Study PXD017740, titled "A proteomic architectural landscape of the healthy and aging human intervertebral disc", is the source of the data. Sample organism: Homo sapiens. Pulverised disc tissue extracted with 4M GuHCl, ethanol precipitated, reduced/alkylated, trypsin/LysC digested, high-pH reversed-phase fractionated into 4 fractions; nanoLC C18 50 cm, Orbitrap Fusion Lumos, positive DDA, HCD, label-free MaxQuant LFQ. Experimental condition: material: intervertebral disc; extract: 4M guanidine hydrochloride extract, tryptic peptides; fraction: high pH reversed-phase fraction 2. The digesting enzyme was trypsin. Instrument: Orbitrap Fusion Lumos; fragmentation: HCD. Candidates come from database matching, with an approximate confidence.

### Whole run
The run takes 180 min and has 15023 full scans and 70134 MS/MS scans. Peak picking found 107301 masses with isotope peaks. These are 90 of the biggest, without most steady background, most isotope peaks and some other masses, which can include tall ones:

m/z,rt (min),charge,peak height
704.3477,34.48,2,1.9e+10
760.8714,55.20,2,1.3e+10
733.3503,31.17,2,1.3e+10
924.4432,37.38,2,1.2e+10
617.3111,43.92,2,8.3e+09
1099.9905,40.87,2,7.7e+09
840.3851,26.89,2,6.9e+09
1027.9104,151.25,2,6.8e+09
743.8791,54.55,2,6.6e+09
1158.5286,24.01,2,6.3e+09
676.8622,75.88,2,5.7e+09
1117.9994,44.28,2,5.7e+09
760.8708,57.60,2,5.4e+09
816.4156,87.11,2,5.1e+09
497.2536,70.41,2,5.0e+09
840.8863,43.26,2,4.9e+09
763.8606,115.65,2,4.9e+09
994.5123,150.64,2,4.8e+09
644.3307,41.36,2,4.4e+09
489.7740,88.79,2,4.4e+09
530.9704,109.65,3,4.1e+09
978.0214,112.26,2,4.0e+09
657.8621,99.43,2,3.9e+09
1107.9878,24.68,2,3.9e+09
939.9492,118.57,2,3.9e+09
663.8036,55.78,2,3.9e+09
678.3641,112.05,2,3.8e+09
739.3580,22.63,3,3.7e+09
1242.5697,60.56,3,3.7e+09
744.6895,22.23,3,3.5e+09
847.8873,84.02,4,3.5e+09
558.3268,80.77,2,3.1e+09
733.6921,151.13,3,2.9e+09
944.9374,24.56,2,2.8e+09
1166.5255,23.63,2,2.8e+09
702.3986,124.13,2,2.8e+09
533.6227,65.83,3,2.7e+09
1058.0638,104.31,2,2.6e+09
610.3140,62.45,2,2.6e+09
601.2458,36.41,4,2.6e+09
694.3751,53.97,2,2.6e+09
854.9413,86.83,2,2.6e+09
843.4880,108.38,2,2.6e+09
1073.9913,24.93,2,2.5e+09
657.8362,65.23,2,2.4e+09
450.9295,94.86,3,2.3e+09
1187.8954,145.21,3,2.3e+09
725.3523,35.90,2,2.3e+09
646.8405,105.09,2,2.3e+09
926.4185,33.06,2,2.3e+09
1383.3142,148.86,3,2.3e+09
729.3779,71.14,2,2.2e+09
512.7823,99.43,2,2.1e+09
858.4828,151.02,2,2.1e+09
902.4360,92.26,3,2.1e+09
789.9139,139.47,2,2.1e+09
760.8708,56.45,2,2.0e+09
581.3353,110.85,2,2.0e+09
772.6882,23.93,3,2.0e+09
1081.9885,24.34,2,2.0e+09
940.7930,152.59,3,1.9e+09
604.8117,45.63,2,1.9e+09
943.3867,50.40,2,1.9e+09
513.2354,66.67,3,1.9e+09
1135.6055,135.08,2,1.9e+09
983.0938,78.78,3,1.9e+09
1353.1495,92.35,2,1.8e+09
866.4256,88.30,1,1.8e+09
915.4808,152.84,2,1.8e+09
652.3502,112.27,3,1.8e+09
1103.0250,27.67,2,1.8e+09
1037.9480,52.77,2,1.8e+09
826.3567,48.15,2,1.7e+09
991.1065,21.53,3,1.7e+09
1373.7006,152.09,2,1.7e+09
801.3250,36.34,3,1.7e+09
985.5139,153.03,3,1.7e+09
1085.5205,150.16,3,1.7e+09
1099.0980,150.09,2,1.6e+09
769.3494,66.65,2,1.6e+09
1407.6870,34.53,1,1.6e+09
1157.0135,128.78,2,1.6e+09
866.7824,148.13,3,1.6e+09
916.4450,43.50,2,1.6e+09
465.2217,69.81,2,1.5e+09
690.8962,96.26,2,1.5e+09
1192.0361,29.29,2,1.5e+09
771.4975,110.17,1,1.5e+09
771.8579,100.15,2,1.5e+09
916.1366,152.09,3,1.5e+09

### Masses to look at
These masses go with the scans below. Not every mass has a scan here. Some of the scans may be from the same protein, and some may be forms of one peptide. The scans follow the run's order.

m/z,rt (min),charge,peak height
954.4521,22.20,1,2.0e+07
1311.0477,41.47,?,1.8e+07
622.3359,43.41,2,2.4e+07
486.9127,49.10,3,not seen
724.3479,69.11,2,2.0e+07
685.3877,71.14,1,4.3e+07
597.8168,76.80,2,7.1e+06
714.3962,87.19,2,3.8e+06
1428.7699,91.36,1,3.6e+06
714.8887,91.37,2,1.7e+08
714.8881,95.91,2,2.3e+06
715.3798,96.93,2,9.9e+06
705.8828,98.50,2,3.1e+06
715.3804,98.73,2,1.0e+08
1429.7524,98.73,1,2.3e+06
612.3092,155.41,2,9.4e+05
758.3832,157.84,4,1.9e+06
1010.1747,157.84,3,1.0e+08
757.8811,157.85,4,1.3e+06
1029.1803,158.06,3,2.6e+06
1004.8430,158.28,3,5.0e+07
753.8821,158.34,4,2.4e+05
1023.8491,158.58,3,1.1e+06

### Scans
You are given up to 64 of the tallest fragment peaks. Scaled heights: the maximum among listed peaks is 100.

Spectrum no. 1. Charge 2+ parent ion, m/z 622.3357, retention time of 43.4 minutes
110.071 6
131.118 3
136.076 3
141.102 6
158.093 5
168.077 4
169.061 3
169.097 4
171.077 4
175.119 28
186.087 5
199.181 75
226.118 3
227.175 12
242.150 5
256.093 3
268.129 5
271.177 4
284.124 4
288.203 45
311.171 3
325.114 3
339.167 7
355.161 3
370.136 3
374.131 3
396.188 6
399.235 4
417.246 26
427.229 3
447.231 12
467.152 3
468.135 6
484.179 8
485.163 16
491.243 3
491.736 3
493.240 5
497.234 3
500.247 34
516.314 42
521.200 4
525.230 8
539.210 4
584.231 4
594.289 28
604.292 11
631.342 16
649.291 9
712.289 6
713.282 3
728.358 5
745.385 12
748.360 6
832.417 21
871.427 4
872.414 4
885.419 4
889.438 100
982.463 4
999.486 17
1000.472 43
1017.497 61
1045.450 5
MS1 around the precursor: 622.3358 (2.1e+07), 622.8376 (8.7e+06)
Identified fragments: 175.119 = y1, 288.203 = y2, 417.246 = y3, 516.314 = y4, 631.342 = y5, 745.385 = y6, 832.417 = y7, 889.438 = y8, 1017.497 = y9, 227.175 = b2, 728.358 = b7, 158.093 = y1-NH3, 271.177 = y2-NH3, 399.235 = y3-H2O, 871.427 = y8-H2O, 872.414 = y8-NH3, 999.486 = y9-H2O, 1000.472 = y9-NH3, 500.247 = y9-H2O 2+, 199.181 = a2, 186.087 = internal QG, 242.150 = internal IQ, 374.131 = internal GSND
Best candidate: LIQGSNDVEIR
Certainty: confident
Alternative assignments: none in contention

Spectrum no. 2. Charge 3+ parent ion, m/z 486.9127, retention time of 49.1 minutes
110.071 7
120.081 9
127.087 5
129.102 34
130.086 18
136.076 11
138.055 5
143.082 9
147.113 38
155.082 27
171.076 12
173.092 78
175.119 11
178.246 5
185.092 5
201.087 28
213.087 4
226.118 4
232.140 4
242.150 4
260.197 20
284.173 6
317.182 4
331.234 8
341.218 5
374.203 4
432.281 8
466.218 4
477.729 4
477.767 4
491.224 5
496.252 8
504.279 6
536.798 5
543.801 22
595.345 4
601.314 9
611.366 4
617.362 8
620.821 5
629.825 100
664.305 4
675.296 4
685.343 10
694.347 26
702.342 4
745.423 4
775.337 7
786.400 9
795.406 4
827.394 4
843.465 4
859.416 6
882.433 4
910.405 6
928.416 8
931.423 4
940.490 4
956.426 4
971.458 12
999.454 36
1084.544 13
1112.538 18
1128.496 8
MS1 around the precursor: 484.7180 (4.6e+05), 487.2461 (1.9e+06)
Identified fragments: 147.113 = y1, 260.197 = y2, 331.234 = y3, 432.281 = y4, 595.345 = y5, 843.465 = y7, 543.801 = y9 2+, 601.314 = y10 2+, 629.825 = y11 2+, 694.347 = y12 2+, 201.087 = b2, 1128.496 = b10, 129.102 = y1-H2O, 130.086 = y1-NH3, 620.821 = y11-H2O 2+, 685.343 = y12-H2O 2+, 173.092 = a2, 120.081 = imm(F), 136.076 = imm(Y)
Best candidate: AEGN(+0.98)SRFTYTALK
Certainty: confident
Alternative assignments: none in contention

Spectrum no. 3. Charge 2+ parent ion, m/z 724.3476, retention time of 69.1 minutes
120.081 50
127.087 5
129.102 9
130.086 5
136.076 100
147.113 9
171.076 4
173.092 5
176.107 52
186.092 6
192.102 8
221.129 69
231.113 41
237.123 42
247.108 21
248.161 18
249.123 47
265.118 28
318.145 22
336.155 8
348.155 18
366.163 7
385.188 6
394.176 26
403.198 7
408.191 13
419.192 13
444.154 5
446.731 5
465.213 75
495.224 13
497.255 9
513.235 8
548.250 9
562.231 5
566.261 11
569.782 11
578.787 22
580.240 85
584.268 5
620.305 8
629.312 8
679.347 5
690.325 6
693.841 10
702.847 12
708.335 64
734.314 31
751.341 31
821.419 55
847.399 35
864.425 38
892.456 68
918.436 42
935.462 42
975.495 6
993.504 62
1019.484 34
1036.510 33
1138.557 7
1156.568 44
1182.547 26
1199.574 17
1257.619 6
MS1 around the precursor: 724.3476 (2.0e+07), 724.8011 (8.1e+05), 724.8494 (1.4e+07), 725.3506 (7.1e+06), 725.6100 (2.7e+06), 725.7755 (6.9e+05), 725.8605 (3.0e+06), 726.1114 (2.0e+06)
Identified fragments: none made
Best candidate: none found

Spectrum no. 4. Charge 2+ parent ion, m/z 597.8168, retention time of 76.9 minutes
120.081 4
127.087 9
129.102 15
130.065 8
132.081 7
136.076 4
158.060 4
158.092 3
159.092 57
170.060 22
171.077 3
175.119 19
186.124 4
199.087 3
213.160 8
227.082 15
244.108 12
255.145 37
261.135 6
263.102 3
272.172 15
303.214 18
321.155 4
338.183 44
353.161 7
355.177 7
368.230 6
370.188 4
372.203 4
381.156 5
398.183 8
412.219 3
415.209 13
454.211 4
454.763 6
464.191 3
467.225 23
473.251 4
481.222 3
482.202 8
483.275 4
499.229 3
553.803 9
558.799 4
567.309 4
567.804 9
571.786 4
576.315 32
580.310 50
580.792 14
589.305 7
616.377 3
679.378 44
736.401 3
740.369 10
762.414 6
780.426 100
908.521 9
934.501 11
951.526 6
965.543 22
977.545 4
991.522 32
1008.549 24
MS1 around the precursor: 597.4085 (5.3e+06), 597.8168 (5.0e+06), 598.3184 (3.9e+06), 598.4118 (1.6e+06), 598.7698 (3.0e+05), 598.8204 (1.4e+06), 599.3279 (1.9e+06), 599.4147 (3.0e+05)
Identified fragments: 175.119 = y1, 338.183 = y2, 467.225 = y3, 580.310 = y4, 679.378 = y5, 780.426 = y6, 951.526 = y7, 1008.549 = y8, 244.108 = b2, 415.209 = b3, 158.092 = y1-NH3, 321.155 = y2-NH3, 762.414 = y6-H2O, 934.501 = y7-NH3, 991.522 = y8-NH3, 398.183 = b3-NH3, 499.229 = b4-NH3, 589.305 = precursor-NH3 2+, 213.160 = internal VI, 136.076 = imm(Y), 159.092 = imm(W)
Best candidate: WGK(+43.01)TVIEYR
Certainty: fairly confident
Alternative assignments: none in contention

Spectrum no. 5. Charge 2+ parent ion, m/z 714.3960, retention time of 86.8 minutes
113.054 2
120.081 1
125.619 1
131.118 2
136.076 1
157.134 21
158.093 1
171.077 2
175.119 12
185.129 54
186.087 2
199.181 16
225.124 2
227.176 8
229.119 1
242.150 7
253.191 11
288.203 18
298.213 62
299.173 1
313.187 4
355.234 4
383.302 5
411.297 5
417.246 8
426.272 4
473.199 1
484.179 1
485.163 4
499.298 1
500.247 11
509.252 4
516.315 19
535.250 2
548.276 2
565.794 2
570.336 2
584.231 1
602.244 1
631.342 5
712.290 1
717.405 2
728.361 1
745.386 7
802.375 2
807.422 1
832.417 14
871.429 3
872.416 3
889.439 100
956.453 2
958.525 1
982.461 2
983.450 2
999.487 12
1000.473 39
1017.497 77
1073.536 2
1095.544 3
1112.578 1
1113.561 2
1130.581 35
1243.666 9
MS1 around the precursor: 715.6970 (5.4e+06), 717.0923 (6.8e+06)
Relative to scan 1, this peptide measures about 184.12 Da heavier. Recurring here: scan 1's y2, y3, y4, y5, y6, y7, y8 and y9. Moved by the same mass: that scan's b2 to 411.297 (b4 here).
Identified fragments: 175.119 = y1, 288.203 = y2, 417.246 = y3, 516.315 = y4, 631.342 = y5, 745.386 = y6, 832.417 = y7, 889.439 = y8, 1017.497 = y9, 509.252 = y9 2+, 1130.581 = y10, 565.794 = y10 2+, 1243.666 = y11, 185.129 = b2, 298.213 = b3, 411.297 = b4, 158.093 = y1-NH3, 728.361 = y6-NH3, 871.429 = y8-H2O, 872.416 = y8-NH3, 999.487 = y9-H2O, 1000.473 = y9-NH3, 500.247 = y9-H2O 2+, 1112.578 = y10-H2O, 1113.561 = y10-NH3, 157.134 = a2, 383.302 = a4, 186.087 = internal QG, 199.181 = internal LL-CO, 227.176 = internal LL, 229.119 = internal VE, 242.150 = internal IQ, 299.173 = internal IQG, 355.234 = internal LIQ
Best candidate: ALLIQGSNDVEIR
Certainty: confident
Alternative assignments: none in contention

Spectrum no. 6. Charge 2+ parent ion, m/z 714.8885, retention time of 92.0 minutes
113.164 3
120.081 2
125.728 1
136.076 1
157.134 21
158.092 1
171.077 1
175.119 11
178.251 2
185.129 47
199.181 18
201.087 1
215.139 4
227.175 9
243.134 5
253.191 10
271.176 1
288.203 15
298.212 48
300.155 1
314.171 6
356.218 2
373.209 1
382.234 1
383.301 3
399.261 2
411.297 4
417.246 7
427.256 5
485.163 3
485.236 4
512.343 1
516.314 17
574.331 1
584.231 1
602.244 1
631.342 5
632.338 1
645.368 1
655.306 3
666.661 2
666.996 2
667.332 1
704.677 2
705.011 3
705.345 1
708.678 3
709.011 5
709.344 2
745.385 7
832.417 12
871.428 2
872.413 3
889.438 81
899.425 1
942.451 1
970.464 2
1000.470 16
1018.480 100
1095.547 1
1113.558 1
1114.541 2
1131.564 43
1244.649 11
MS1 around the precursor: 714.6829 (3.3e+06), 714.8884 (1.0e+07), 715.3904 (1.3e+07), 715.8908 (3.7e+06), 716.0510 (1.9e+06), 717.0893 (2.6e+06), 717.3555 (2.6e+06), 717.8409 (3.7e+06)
Compared with scan 5, the neutral mass is about 0.99 Da heavier. The peaks in common include scan 5's y1, y2, y3, y4, y5, y6, y7 and y8. Shifted by that mass: scan 5's y9 to 1018.480, y10 to 1131.564, y11 to 1244.649.
Identified fragments: 175.119 = y1, 288.203 = y2, 417.246 = y3, 516.314 = y4, 631.342 = y5, 745.385 = y6, 832.417 = y7, 889.438 = y8, 1018.480 = y9, 1131.564 = y10, 1244.649 = y11, 185.129 = b2, 298.212 = b3, 411.297 = b4, 158.092 = y1-NH3, 271.176 = y2-NH3, 871.428 = y8-H2O, 872.413 = y8-NH3, 1000.470 = y9-H2O, 1113.558 = y10-H2O, 1114.541 = y10-NH3, 157.134 = a2, 383.301 = a4, 199.181 = internal LL-CO, 215.139 = internal IQ(+0.98)-CO, 227.175 = internal LL, 243.134 = internal IQ(+0.98), 300.155 = internal IQ(+0.98)G, 356.218 = internal LIQ(+0.98)
Best candidate: ALLIQ(+0.98)GSNDVEIR
Certainty: confident
Alternative assignments: none in contention

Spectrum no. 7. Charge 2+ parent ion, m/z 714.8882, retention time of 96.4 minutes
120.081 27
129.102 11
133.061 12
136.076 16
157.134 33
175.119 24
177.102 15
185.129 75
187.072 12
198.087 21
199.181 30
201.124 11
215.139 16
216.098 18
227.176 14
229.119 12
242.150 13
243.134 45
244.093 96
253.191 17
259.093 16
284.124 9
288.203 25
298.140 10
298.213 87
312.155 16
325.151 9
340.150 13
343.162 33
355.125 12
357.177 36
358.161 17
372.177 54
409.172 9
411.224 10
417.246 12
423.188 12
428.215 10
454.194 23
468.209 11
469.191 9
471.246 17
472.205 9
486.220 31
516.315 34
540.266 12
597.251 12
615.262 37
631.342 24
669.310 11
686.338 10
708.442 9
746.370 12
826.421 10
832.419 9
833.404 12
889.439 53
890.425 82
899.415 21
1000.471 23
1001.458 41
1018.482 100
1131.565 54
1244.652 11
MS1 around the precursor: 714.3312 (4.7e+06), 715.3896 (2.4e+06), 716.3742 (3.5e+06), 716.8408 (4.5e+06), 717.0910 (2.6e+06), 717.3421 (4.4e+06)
Same precursor as scan 6, but 4 min later. A modification may sit on another residue here, which would move the fragments between the two sites. The peaks in common include that scan's y1, y2, y3, y4, y5, y9, y10 and y11.
Identified fragments: 175.119 = y1, 288.203 = y2, 417.246 = y3, 516.315 = y4, 631.342 = y5, 746.370 = y6, 833.404 = y7, 890.425 = y8, 1018.482 = y9, 1131.565 = y10, 1244.652 = y11, 185.129 = b2, 298.213 = b3, 1000.471 = y9-H2O, 1001.458 = y9-NH3, 157.134 = a2, 199.181 = internal LL-CO, 201.124 = internal VE-CO, 215.139 = internal EI-CO, 227.176 = internal LL, 229.119 = internal VE, 242.150 = internal IQ, 243.134 = internal EI
Best candidate: ALLIQGSN(+0.98)DVEIR
Certainty: confident
Alternative assignments: none in contention

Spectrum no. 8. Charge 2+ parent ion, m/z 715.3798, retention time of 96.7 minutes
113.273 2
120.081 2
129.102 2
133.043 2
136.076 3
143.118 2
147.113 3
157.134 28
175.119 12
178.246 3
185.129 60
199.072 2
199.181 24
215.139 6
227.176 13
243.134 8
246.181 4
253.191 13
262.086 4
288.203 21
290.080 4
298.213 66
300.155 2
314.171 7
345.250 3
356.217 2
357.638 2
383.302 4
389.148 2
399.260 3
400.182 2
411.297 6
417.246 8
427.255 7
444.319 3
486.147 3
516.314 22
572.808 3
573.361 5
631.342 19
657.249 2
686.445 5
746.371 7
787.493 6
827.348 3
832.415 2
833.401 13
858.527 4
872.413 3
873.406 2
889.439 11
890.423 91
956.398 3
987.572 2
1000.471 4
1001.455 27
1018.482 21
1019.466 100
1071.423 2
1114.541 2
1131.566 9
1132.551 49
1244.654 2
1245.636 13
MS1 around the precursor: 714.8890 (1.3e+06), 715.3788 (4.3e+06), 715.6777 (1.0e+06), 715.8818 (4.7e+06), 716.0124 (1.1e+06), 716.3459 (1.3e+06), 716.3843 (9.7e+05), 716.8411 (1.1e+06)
Relative to scan 6, the neutral mass is about 0.98 Da heavier. Recurring here: scan 6's b2, b3, b4, y1, y2, y3, y4 and y5. Moved by the same mass: that scan's y6 to 746.371, y7 to 833.401, y8 to 890.423, y9 to 1019.466, y10 to 1132.551.
Identified fragments: 175.119 = y1, 288.203 = y2, 417.246 = y3, 516.314 = y4, 631.342 = y5, 746.371 = y6, 833.401 = y7, 890.423 = y8, 1019.466 = y9, 1132.551 = y10, 1245.636 = y11, 185.129 = b2, 298.213 = b3, 411.297 = b4, 872.413 = y8-H2O, 1001.455 = y9-H2O, 1114.541 = y10-H2O, 157.134 = a2, 383.302 = a4, 199.181 = internal LL-CO, 215.139 = internal IQ(+0.98)-CO, 227.176 = internal LL, 243.134 = internal IQ(+0.98), 300.155 = internal IQ(+0.98)G, 356.217 = internal LIQ(+0.98)
Best candidate: ALLIQ(+0.98)GSN(+0.98)DVEIR
Certainty: confident
Alternative assignments: none in contention

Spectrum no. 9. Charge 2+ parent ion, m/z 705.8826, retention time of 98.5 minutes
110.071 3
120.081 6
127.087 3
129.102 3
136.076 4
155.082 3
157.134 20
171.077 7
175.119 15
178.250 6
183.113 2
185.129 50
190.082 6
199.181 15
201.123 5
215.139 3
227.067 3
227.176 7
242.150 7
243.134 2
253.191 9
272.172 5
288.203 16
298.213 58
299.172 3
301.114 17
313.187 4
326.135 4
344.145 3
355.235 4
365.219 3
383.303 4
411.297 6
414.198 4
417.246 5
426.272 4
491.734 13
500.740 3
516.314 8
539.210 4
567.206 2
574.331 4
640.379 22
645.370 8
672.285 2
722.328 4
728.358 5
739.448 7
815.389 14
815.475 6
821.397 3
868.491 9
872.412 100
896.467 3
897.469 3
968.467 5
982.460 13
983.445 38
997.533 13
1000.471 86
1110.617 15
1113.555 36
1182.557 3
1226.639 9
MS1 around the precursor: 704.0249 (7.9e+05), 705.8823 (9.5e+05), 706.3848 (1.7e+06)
Relative to scan 5, the neutral mass is about 17.03 Da lighter. Recurring here: scan 5's b2, b3, b4, y1, y2, y3 and y4. Shifted by that mass, divided by the ion's charge: scan 5's y6 to 728.358, y7 to 815.389, y8 to 872.412, y9 to 1000.471, y9 2+ to 500.740.
Identified fragments: 175.119 = y1, 288.203 = y2, 417.246 = y3, 516.314 = y4, 728.358 = y6, 815.389 = y7, 872.412 = y8, 1000.471 = y9, 500.740 = y9 2+, 1113.555 = y10, 1226.639 = y11, 185.129 = b2, 298.213 = b3, 411.297 = b4, 982.460 = y9-H2O, 983.445 = y9-NH3, 491.734 = y9-H2O 2+, 157.134 = a2, 383.303 = a4, 199.181 = internal LL-CO, 215.139 = internal EI-CO, 227.176 = internal LL, 242.150 = internal IQ, 243.134 = internal EI, 299.172 = internal IQG, 326.135 = internal DVE-H2O, 344.145 = internal DVE, 355.235 = internal LIQ
Best candidate: ALLIQGSN(-17.03)DVEIR
Certainty: leaning
Alternative assignments: none in contention

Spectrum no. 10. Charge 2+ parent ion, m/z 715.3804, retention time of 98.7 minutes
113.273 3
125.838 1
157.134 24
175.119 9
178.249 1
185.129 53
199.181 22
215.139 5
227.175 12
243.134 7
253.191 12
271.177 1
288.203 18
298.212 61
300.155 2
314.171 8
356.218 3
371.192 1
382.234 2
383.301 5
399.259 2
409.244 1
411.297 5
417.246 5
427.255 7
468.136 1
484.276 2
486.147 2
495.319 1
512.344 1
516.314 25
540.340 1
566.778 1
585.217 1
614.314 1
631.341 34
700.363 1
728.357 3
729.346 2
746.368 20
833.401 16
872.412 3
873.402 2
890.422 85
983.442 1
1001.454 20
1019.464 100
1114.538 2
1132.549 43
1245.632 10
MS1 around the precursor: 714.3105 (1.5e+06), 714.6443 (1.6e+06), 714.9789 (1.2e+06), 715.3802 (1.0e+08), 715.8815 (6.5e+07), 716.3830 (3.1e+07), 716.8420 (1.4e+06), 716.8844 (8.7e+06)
The same precursor as scan 8, but 2 min later. The peaks in common include scan 8's y4, y5, y6, y7, y8, y9, y10 and y11.
Identified fragments: 175.119 = y1, 288.203 = y2, 417.246 = y3, 516.314 = y4, 631.341 = y5, 746.368 = y6, 833.401 = y7, 890.422 = y8, 1019.464 = y9, 1132.549 = y10, 566.778 = y10 2+, 1245.632 = y11, 185.129 = b2, 298.212 = b3, 411.297 = b4, 540.340 = b5, 271.177 = y2-NH3, 614.314 = y5-NH3, 728.357 = y6-H2O, 729.346 = y6-NH3, 872.412 = y8-H2O, 873.402 = y8-NH3, 1001.454 = y9-H2O, 1114.538 = y10-H2O, 157.134 = a2, 383.301 = a4, 512.344 = a5, 199.181 = internal LL-CO, 215.139 = internal IQ(+0.98)-CO, 227.175 = internal LL, 243.134 = internal IQ(+0.98), 300.155 = internal IQ(+0.98)G, 356.218 = internal LIQ(+0.98)
Best candidate: ALLIQ(+0.98)GSN(+0.98)DVEIR
Certainty: confident
Alternative assignments: none in contention

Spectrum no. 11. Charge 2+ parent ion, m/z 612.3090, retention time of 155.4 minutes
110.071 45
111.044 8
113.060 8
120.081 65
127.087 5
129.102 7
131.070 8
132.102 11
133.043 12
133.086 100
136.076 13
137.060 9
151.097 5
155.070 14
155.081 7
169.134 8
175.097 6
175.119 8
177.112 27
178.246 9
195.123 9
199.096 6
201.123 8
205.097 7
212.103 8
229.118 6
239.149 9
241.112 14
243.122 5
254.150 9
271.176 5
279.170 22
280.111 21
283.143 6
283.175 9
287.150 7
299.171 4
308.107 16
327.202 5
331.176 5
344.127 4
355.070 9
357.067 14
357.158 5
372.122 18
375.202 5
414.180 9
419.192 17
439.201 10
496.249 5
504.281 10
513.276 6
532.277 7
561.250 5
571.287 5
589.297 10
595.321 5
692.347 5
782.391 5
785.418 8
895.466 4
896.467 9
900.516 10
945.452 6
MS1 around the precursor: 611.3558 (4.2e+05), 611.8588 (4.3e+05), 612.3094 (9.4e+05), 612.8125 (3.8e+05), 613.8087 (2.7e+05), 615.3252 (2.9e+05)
Identified fragments: 132.102 = y1, 279.170 = y2, 439.201 = y3, 692.347 = y6, 205.097 = b2, 419.192 = b4, 532.277 = b5, 589.297 = b6, 785.418 = b8, 945.452 = b9, 571.287 = b6-H2O, 504.281 = a5, 254.150 = internal GPV, 357.158 = internal PVC(+57.02), 414.180 = internal GPVC(+57.02), 120.081 = imm(F), 133.043 = imm(C(cam))
Best candidate: FGVDIGPVC(+57.02)FL
Certainty: confident
Alternative assignments: none in contention

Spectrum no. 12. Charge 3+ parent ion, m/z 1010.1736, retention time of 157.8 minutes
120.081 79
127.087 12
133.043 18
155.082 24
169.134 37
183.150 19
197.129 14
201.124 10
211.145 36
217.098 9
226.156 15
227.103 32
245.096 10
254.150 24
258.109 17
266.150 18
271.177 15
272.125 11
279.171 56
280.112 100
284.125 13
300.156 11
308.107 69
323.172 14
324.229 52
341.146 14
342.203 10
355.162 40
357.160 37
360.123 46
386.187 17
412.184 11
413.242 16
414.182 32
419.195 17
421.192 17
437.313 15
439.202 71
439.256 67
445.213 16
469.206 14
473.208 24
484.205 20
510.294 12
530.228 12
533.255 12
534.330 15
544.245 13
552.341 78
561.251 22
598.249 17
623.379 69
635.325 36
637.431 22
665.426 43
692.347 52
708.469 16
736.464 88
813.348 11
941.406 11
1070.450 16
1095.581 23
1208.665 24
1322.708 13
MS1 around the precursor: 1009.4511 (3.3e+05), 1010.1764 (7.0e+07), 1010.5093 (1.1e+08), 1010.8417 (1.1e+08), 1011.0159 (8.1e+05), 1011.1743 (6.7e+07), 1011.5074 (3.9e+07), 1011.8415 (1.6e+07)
Relative to scan 11, the neutral mass is about 1804.90 Da heavier. The peaks in common include that scan's y2, y3 and y6.
Identified fragments: 279.171 = y2, 439.202 = y3, 635.325 = y5, 692.347 = y6, 211.145 = b2, 324.229 = b3, 437.313 = b4, 552.341 = b5, 665.426 = b6, 736.464 = b7, 1095.581 = b10, 1208.665 = b11, 1322.708 = b13, 421.192 = y3-H2O, 534.330 = b5-H2O, 183.150 = a2, 637.431 = a6, 708.469 = a7, 254.150 = internal GPV, 272.125 = internal GVD, 284.125 = internal GPE, 300.156 = internal DIA, 341.146 = internal GGPE, 342.203 = internal IID, 355.162 = internal PEQ, 357.160 = internal PVC(+57.02), 360.123 = internal PM(+15.99)D, 412.184 = internal GPEQ, 413.242 = internal IDIA, 414.182 = internal GPVC(+57.02), 419.195 = internal FGVD, 439.256 = internal PIID, 473.208 = internal PM(+15.99)DI, 484.205 = internal PEQE, 530.228 = internal PM(+15.99)DIG, 623.379 = internal PIIDIA, 120.081 = imm(F), 133.043 = imm(C(cam))
Best candidate: LPIIDIAPM(+15.99)DIGGPEQEFGVDIGPVC(+57.02)FL
Certainty: fairly confident
Alternative assignments: none in contention

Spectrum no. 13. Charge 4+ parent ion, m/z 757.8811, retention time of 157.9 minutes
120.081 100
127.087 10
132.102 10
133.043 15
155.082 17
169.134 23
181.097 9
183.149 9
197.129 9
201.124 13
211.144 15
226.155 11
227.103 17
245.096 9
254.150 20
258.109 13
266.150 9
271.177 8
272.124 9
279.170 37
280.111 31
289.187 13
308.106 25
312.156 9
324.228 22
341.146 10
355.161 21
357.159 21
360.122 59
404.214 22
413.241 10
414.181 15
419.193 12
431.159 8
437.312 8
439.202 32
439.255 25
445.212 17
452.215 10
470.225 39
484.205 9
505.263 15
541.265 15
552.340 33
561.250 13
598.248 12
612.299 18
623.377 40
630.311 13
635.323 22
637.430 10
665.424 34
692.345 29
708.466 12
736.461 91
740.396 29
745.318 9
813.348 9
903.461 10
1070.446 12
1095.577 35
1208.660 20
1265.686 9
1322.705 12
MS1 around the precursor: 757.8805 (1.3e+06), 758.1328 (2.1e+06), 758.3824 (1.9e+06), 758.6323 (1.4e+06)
The same neutral mass as scan 12, at another charge and at about the same time. Recurring here: scan 12's b7, b10, b11, b13, y2, y3, y5 and y6.
Identified fragments: 132.102 = y1, 279.170 = y2, 439.202 = y3, 635.323 = y5, 692.345 = y6, 211.144 = b2, 324.228 = b3, 437.312 = b4, 552.340 = b5, 665.424 = b6, 736.461 = b7, 1095.577 = b10, 1208.660 = b11, 1265.686 = b12, 1322.705 = b13, 183.149 = a2, 637.430 = a6, 708.466 = a7, 127.087 = internal GP-CO, 155.082 = internal GP, 169.134 = internal PV-CO, 197.129 = internal PV, 227.103 = internal PE, 245.096 = internal PM(+15.99), 254.150 = internal GPV, 258.109 = internal EQ, 272.124 = internal GVD, 280.111 = internal C(+57.02)F-CO, 308.106 = internal C(+57.02)F, 341.146 = internal GGPE, 355.161 = internal PEQ, 357.159 = internal PVC(+57.02), 360.122 = internal PM(+15.99)D, 413.241 = internal IDIA, 414.181 = internal GPVC(+57.02), 419.193 = internal FGVD, 431.159 = internal APM(+15.99)D, 439.255 = internal PIID, 484.205 = internal PEQE, 623.377 = internal PIIDIA, 120.081 = imm(F), 133.043 = imm(C(cam))
Best candidate: LPIIDIAPM(+15.99)DIGGPEQEFGVDIGPVC(+57.02)FL
Certainty: confident
Alternative assignments: none in contention

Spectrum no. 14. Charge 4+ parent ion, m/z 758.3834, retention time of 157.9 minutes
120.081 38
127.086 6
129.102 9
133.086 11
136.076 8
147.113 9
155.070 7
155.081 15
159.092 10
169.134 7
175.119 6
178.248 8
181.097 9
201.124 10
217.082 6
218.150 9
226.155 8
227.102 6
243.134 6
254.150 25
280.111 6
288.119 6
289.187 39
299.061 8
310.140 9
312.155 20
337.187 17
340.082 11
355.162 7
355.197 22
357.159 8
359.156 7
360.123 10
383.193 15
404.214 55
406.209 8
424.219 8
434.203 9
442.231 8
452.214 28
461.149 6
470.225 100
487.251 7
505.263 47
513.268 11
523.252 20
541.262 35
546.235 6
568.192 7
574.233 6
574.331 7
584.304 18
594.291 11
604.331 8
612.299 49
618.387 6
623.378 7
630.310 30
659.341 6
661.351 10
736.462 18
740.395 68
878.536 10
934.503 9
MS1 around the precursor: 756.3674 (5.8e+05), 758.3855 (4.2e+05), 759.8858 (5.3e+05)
Identified fragments: none made
Best candidate: no reliable match

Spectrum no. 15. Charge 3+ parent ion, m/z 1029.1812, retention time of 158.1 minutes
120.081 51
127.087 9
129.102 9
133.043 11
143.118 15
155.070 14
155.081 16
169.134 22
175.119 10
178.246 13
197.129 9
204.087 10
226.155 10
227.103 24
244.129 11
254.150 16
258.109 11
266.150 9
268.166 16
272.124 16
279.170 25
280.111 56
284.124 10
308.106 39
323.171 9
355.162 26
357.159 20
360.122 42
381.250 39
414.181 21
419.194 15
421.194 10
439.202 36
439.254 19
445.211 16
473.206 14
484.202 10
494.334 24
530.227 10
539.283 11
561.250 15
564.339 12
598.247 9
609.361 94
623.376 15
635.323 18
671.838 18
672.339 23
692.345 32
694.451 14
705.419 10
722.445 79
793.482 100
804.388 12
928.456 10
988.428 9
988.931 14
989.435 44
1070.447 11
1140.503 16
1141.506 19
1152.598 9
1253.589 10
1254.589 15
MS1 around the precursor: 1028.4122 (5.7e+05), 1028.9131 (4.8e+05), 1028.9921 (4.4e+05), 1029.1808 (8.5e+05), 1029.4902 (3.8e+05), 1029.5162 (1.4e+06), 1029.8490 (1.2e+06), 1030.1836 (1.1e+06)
Identified fragments: 279.170 = y2, 439.202 = y3, 635.323 = y5, 692.345 = y6, 268.166 = b2, 381.250 = b3, 494.334 = b4, 609.361 = b5, 722.445 = b6, 793.482 = b7, 1152.598 = b10, 421.194 = y3-H2O, 143.118 = a1, 694.451 = a6, 254.150 = internal GPV, 272.124 = internal GVD, 284.124 = internal GPE, 355.162 = internal PEQ, 357.159 = internal PVC(+57.02), 360.122 = internal PM(+15.99)D, 414.181 = internal GPVC(+57.02), 419.194 = internal FGVD, 439.254 = internal PIID, 473.206 = internal PM(+15.99)DI, 484.202 = internal PEQE, 530.227 = internal PM(+15.99)DIG, 623.376 = internal PIIDIA, 120.081 = imm(F), 133.043 = imm(C(cam))
Best candidate: (+57.02)-LPIIDIAPM(+15.99)DIGGPEQEFGVDIGPVC(+57.02)FL
Certainty: doubtful
Alternative assignments: (+57.02)-LPIIDIAP(+15.99)MDIGGPEQEFGVDIGPVC(+57.02)FL [doubtful]
Same sequence; the site is what is uncertain.

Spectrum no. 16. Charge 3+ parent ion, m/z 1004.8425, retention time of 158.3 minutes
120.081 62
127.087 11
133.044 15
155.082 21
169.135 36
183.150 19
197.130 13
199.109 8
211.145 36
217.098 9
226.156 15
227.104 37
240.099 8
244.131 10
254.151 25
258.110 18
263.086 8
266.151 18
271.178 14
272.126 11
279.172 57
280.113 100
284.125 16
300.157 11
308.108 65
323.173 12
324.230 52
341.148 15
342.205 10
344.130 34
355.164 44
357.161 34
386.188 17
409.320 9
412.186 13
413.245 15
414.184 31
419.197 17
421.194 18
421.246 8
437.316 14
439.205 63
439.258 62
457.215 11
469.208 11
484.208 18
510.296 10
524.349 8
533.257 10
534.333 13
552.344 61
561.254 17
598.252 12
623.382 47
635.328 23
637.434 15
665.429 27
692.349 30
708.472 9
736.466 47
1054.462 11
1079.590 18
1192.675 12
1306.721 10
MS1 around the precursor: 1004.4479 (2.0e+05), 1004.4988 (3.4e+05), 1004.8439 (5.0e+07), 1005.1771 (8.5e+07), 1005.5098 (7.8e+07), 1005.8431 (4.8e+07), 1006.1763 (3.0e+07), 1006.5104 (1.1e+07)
Compared with scan 13, this peptide measures about 15.99 Da lighter. Shared peaks include that scan's b4, b5, b6, b7, y2, y3, y5 and y6. Moved by the same mass: scan 13's b10 to 1079.590, b11 to 1192.675, b13 to 1306.721.
Identified fragments: 279.172 = y2, 439.205 = y3, 635.328 = y5, 692.349 = y6, 211.145 = b2, 324.230 = b3, 437.316 = b4, 552.344 = b5, 665.429 = b6, 736.466 = b7, 1079.590 = b10, 1192.675 = b11, 1306.721 = b13, 421.194 = y3-H2O, 534.333 = b5-H2O, 183.150 = a2, 409.320 = a4, 524.349 = a5, 637.434 = a6, 708.472 = a7, 254.151 = internal GPV, 272.126 = internal GVD, 284.125 = internal GPE, 300.157 = internal DIA, 341.148 = internal GGPE, 342.205 = internal IID, 344.130 = internal PMD, 355.164 = internal PEQ, 357.161 = internal PVC(+57.02), 412.186 = internal GPEQ, 413.245 = internal IDIA, 414.184 = internal GPVC(+57.02), 419.197 = internal FGVD, 439.258 = internal PIID, 457.215 = internal PMDI, 484.208 = internal PEQE, 623.382 = internal PIIDIA, 120.081 = imm(F), 133.044 = imm(C(cam))
Best candidate: LPIIDIAPMDIGGPEQEFGVDIGPVC(+57.02)FL
Certainty: fairly confident
Alternative assignments: none in contention

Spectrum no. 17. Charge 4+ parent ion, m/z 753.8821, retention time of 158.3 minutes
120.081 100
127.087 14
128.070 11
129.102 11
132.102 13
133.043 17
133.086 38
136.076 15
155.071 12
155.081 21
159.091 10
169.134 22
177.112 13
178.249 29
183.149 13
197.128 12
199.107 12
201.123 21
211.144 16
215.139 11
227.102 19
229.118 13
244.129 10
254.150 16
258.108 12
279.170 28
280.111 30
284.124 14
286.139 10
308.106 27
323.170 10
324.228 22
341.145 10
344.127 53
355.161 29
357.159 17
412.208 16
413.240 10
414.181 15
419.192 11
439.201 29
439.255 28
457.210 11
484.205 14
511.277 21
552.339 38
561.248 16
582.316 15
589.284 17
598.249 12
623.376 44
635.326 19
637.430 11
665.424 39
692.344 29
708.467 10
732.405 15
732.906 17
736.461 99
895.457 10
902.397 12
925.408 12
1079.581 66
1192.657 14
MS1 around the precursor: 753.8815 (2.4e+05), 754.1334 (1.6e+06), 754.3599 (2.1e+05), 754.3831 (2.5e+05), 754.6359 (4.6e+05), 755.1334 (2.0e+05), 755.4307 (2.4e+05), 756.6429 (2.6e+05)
The same neutral mass as scan 16, in a different charge state and at about the same time. Recurring here: that scan's b6, b7, b10, b11, y2, y3, y5 and y6.
Identified fragments: 132.102 = y1, 279.170 = y2, 439.201 = y3, 635.326 = y5, 692.344 = y6, 211.144 = b2, 324.228 = b3, 552.339 = b5, 665.424 = b6, 736.461 = b7, 1079.581 = b10, 1192.657 = b11, 183.149 = a2, 637.430 = a6, 708.467 = a7, 254.150 = internal GPV, 284.124 = internal GPE, 286.139 = internal DIG, 341.145 = internal GGPE, 344.127 = internal PMD, 355.161 = internal PEQ, 357.159 = internal PVC(+57.02), 413.240 = internal IDIA, 414.181 = internal GPVC(+57.02), 419.192 = internal FGVD, 439.255 = internal PIID, 457.210 = internal PMDI, 484.205 = internal PEQE, 623.376 = internal PIIDIA, 120.081 = imm(F), 133.043 = imm(C(cam))
Best candidate: LPIIDIAPMDIGGPEQEFGVDIGPVC(+57.02)FL
Certainty: fairly confident
Alternative assignments: none in contention

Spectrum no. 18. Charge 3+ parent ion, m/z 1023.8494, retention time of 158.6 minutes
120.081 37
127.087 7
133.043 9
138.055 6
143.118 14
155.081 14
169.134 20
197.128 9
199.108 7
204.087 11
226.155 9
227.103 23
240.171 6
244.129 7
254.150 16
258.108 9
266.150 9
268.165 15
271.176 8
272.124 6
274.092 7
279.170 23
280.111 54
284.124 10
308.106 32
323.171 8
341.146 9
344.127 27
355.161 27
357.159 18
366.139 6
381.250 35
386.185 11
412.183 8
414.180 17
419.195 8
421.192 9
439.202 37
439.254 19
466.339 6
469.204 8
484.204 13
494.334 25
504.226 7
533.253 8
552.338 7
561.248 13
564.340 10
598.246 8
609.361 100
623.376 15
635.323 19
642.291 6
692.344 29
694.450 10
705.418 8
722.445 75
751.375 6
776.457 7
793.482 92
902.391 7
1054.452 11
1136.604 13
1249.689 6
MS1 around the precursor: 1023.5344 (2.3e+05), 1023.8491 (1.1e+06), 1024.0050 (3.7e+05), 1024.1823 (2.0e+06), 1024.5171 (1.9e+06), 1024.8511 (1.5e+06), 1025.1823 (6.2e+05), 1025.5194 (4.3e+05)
Identified fragments: 279.170 = y2, 439.202 = y3, 635.323 = y5, 692.344 = y6, 268.165 = b2, 381.250 = b3, 494.334 = b4, 609.361 = b5, 722.445 = b6, 793.482 = b7, 1136.604 = b10, 1249.689 = b11, 421.192 = y3-H2O, 143.118 = a1, 240.171 = a2, 466.339 = a4, 694.450 = a6, 127.087 = internal GP-CO, 155.081 = internal GP, 169.134 = internal PV-CO, 197.128 = internal PV, 199.108 = internal PE-CO, 227.103 = internal PE, 254.150 = internal GPV, 258.108 = internal EQ, 272.124 = internal GVD, 280.111 = internal C(+57.02)F-CO, 284.124 = internal GPE, 308.106 = internal C(+57.02)F, 341.146 = internal GGPE, 344.127 = internal PMD, 355.161 = internal PEQ, 357.159 = internal PVC(+57.02), 412.183 = internal GPEQ, 414.180 = internal GPVC(+57.02), 419.195 = internal FGVD, 439.254 = internal PIID, 484.204 = internal PEQE, 504.226 = internal PVC(+57.02)F, 552.338 = internal PIIDI, 623.376 = internal PIIDIA, 120.081 = imm(F), 133.043 = imm(C(cam))
Best candidate: (+57.02)-LPIIDIAPMDIGGPEQEFGVDIGPVC(+57.02)FL
Certainty: tentative
Alternative assignments: none in contention

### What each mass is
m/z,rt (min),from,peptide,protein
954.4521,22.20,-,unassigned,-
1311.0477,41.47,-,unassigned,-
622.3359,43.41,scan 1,LIQGSNDVEIR,COL2A1
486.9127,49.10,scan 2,AEGN(+0.98)SRFTYTALK,COL2A1
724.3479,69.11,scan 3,unassigned,-
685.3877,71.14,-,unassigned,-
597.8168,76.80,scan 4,WGK(+43.01)TVIEYR,COL2A1
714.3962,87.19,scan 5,ALLIQGSNDVEIR,COL2A1
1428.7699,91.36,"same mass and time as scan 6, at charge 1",ALLIQ(+0.98)GSNDVEIR,COL2A1
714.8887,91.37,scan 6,ALLIQ(+0.98)GSNDVEIR,COL2A1
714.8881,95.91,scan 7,ALLIQGSN(+0.98)DVEIR,COL2A1
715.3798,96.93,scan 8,ALLIQ(+0.98)GSN(+0.98)DVEIR,COL2A1
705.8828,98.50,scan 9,ALLIQGSN(-17.03)DVEIR (uncertain),"COL2A1, if the peptide is right"
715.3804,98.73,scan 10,ALLIQ(+0.98)GSN(+0.98)DVEIR,COL2A1
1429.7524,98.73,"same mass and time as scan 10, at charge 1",ALLIQ(+0.98)GSN(+0.98)DVEIR,COL2A1
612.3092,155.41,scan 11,FGVDIGPVC(+57.02)FL,COL2A1
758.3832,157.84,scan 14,unassigned,-
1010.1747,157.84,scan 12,LPIIDIAPM(+15.99)DIGGPEQEFGVDIGPVC(+57.02)FL,COL2A1
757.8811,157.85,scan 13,LPIIDIAPM(+15.99)DIGGPEQEFGVDIGPVC(+57.02)FL,COL2A1
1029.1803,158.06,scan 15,(+57.02)-LPIIDIAPM(+15.99)DIGGPEQEFGVDIGPVC(+57.02)FL (only a guess),"COL2A1, if the peptide is right"
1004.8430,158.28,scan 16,LPIIDIAPMDIGGPEQEFGVDIGPVC(+57.02)FL,COL2A1
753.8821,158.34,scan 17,LPIIDIAPMDIGGPEQEFGVDIGPVC(+57.02)FL,COL2A1
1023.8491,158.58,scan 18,(+57.02)-LPIIDIAPMDIGGPEQEFGVDIGPVC(+57.02)FL (only a guess),"COL2A1, if the peptide is right"

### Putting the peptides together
- Scans 1, 2, 4, 5, 6, 7, 8, 10, 11, 12, 13, 16 and 17: 6 peptides of Collagen alpha-1(II) chain (COL2A1, P02458). These scans cover residues 1410-1435, 1445-1453 and 1460-1487 of its 1487 residues. Scans 9, 15 and 18 may belong here too.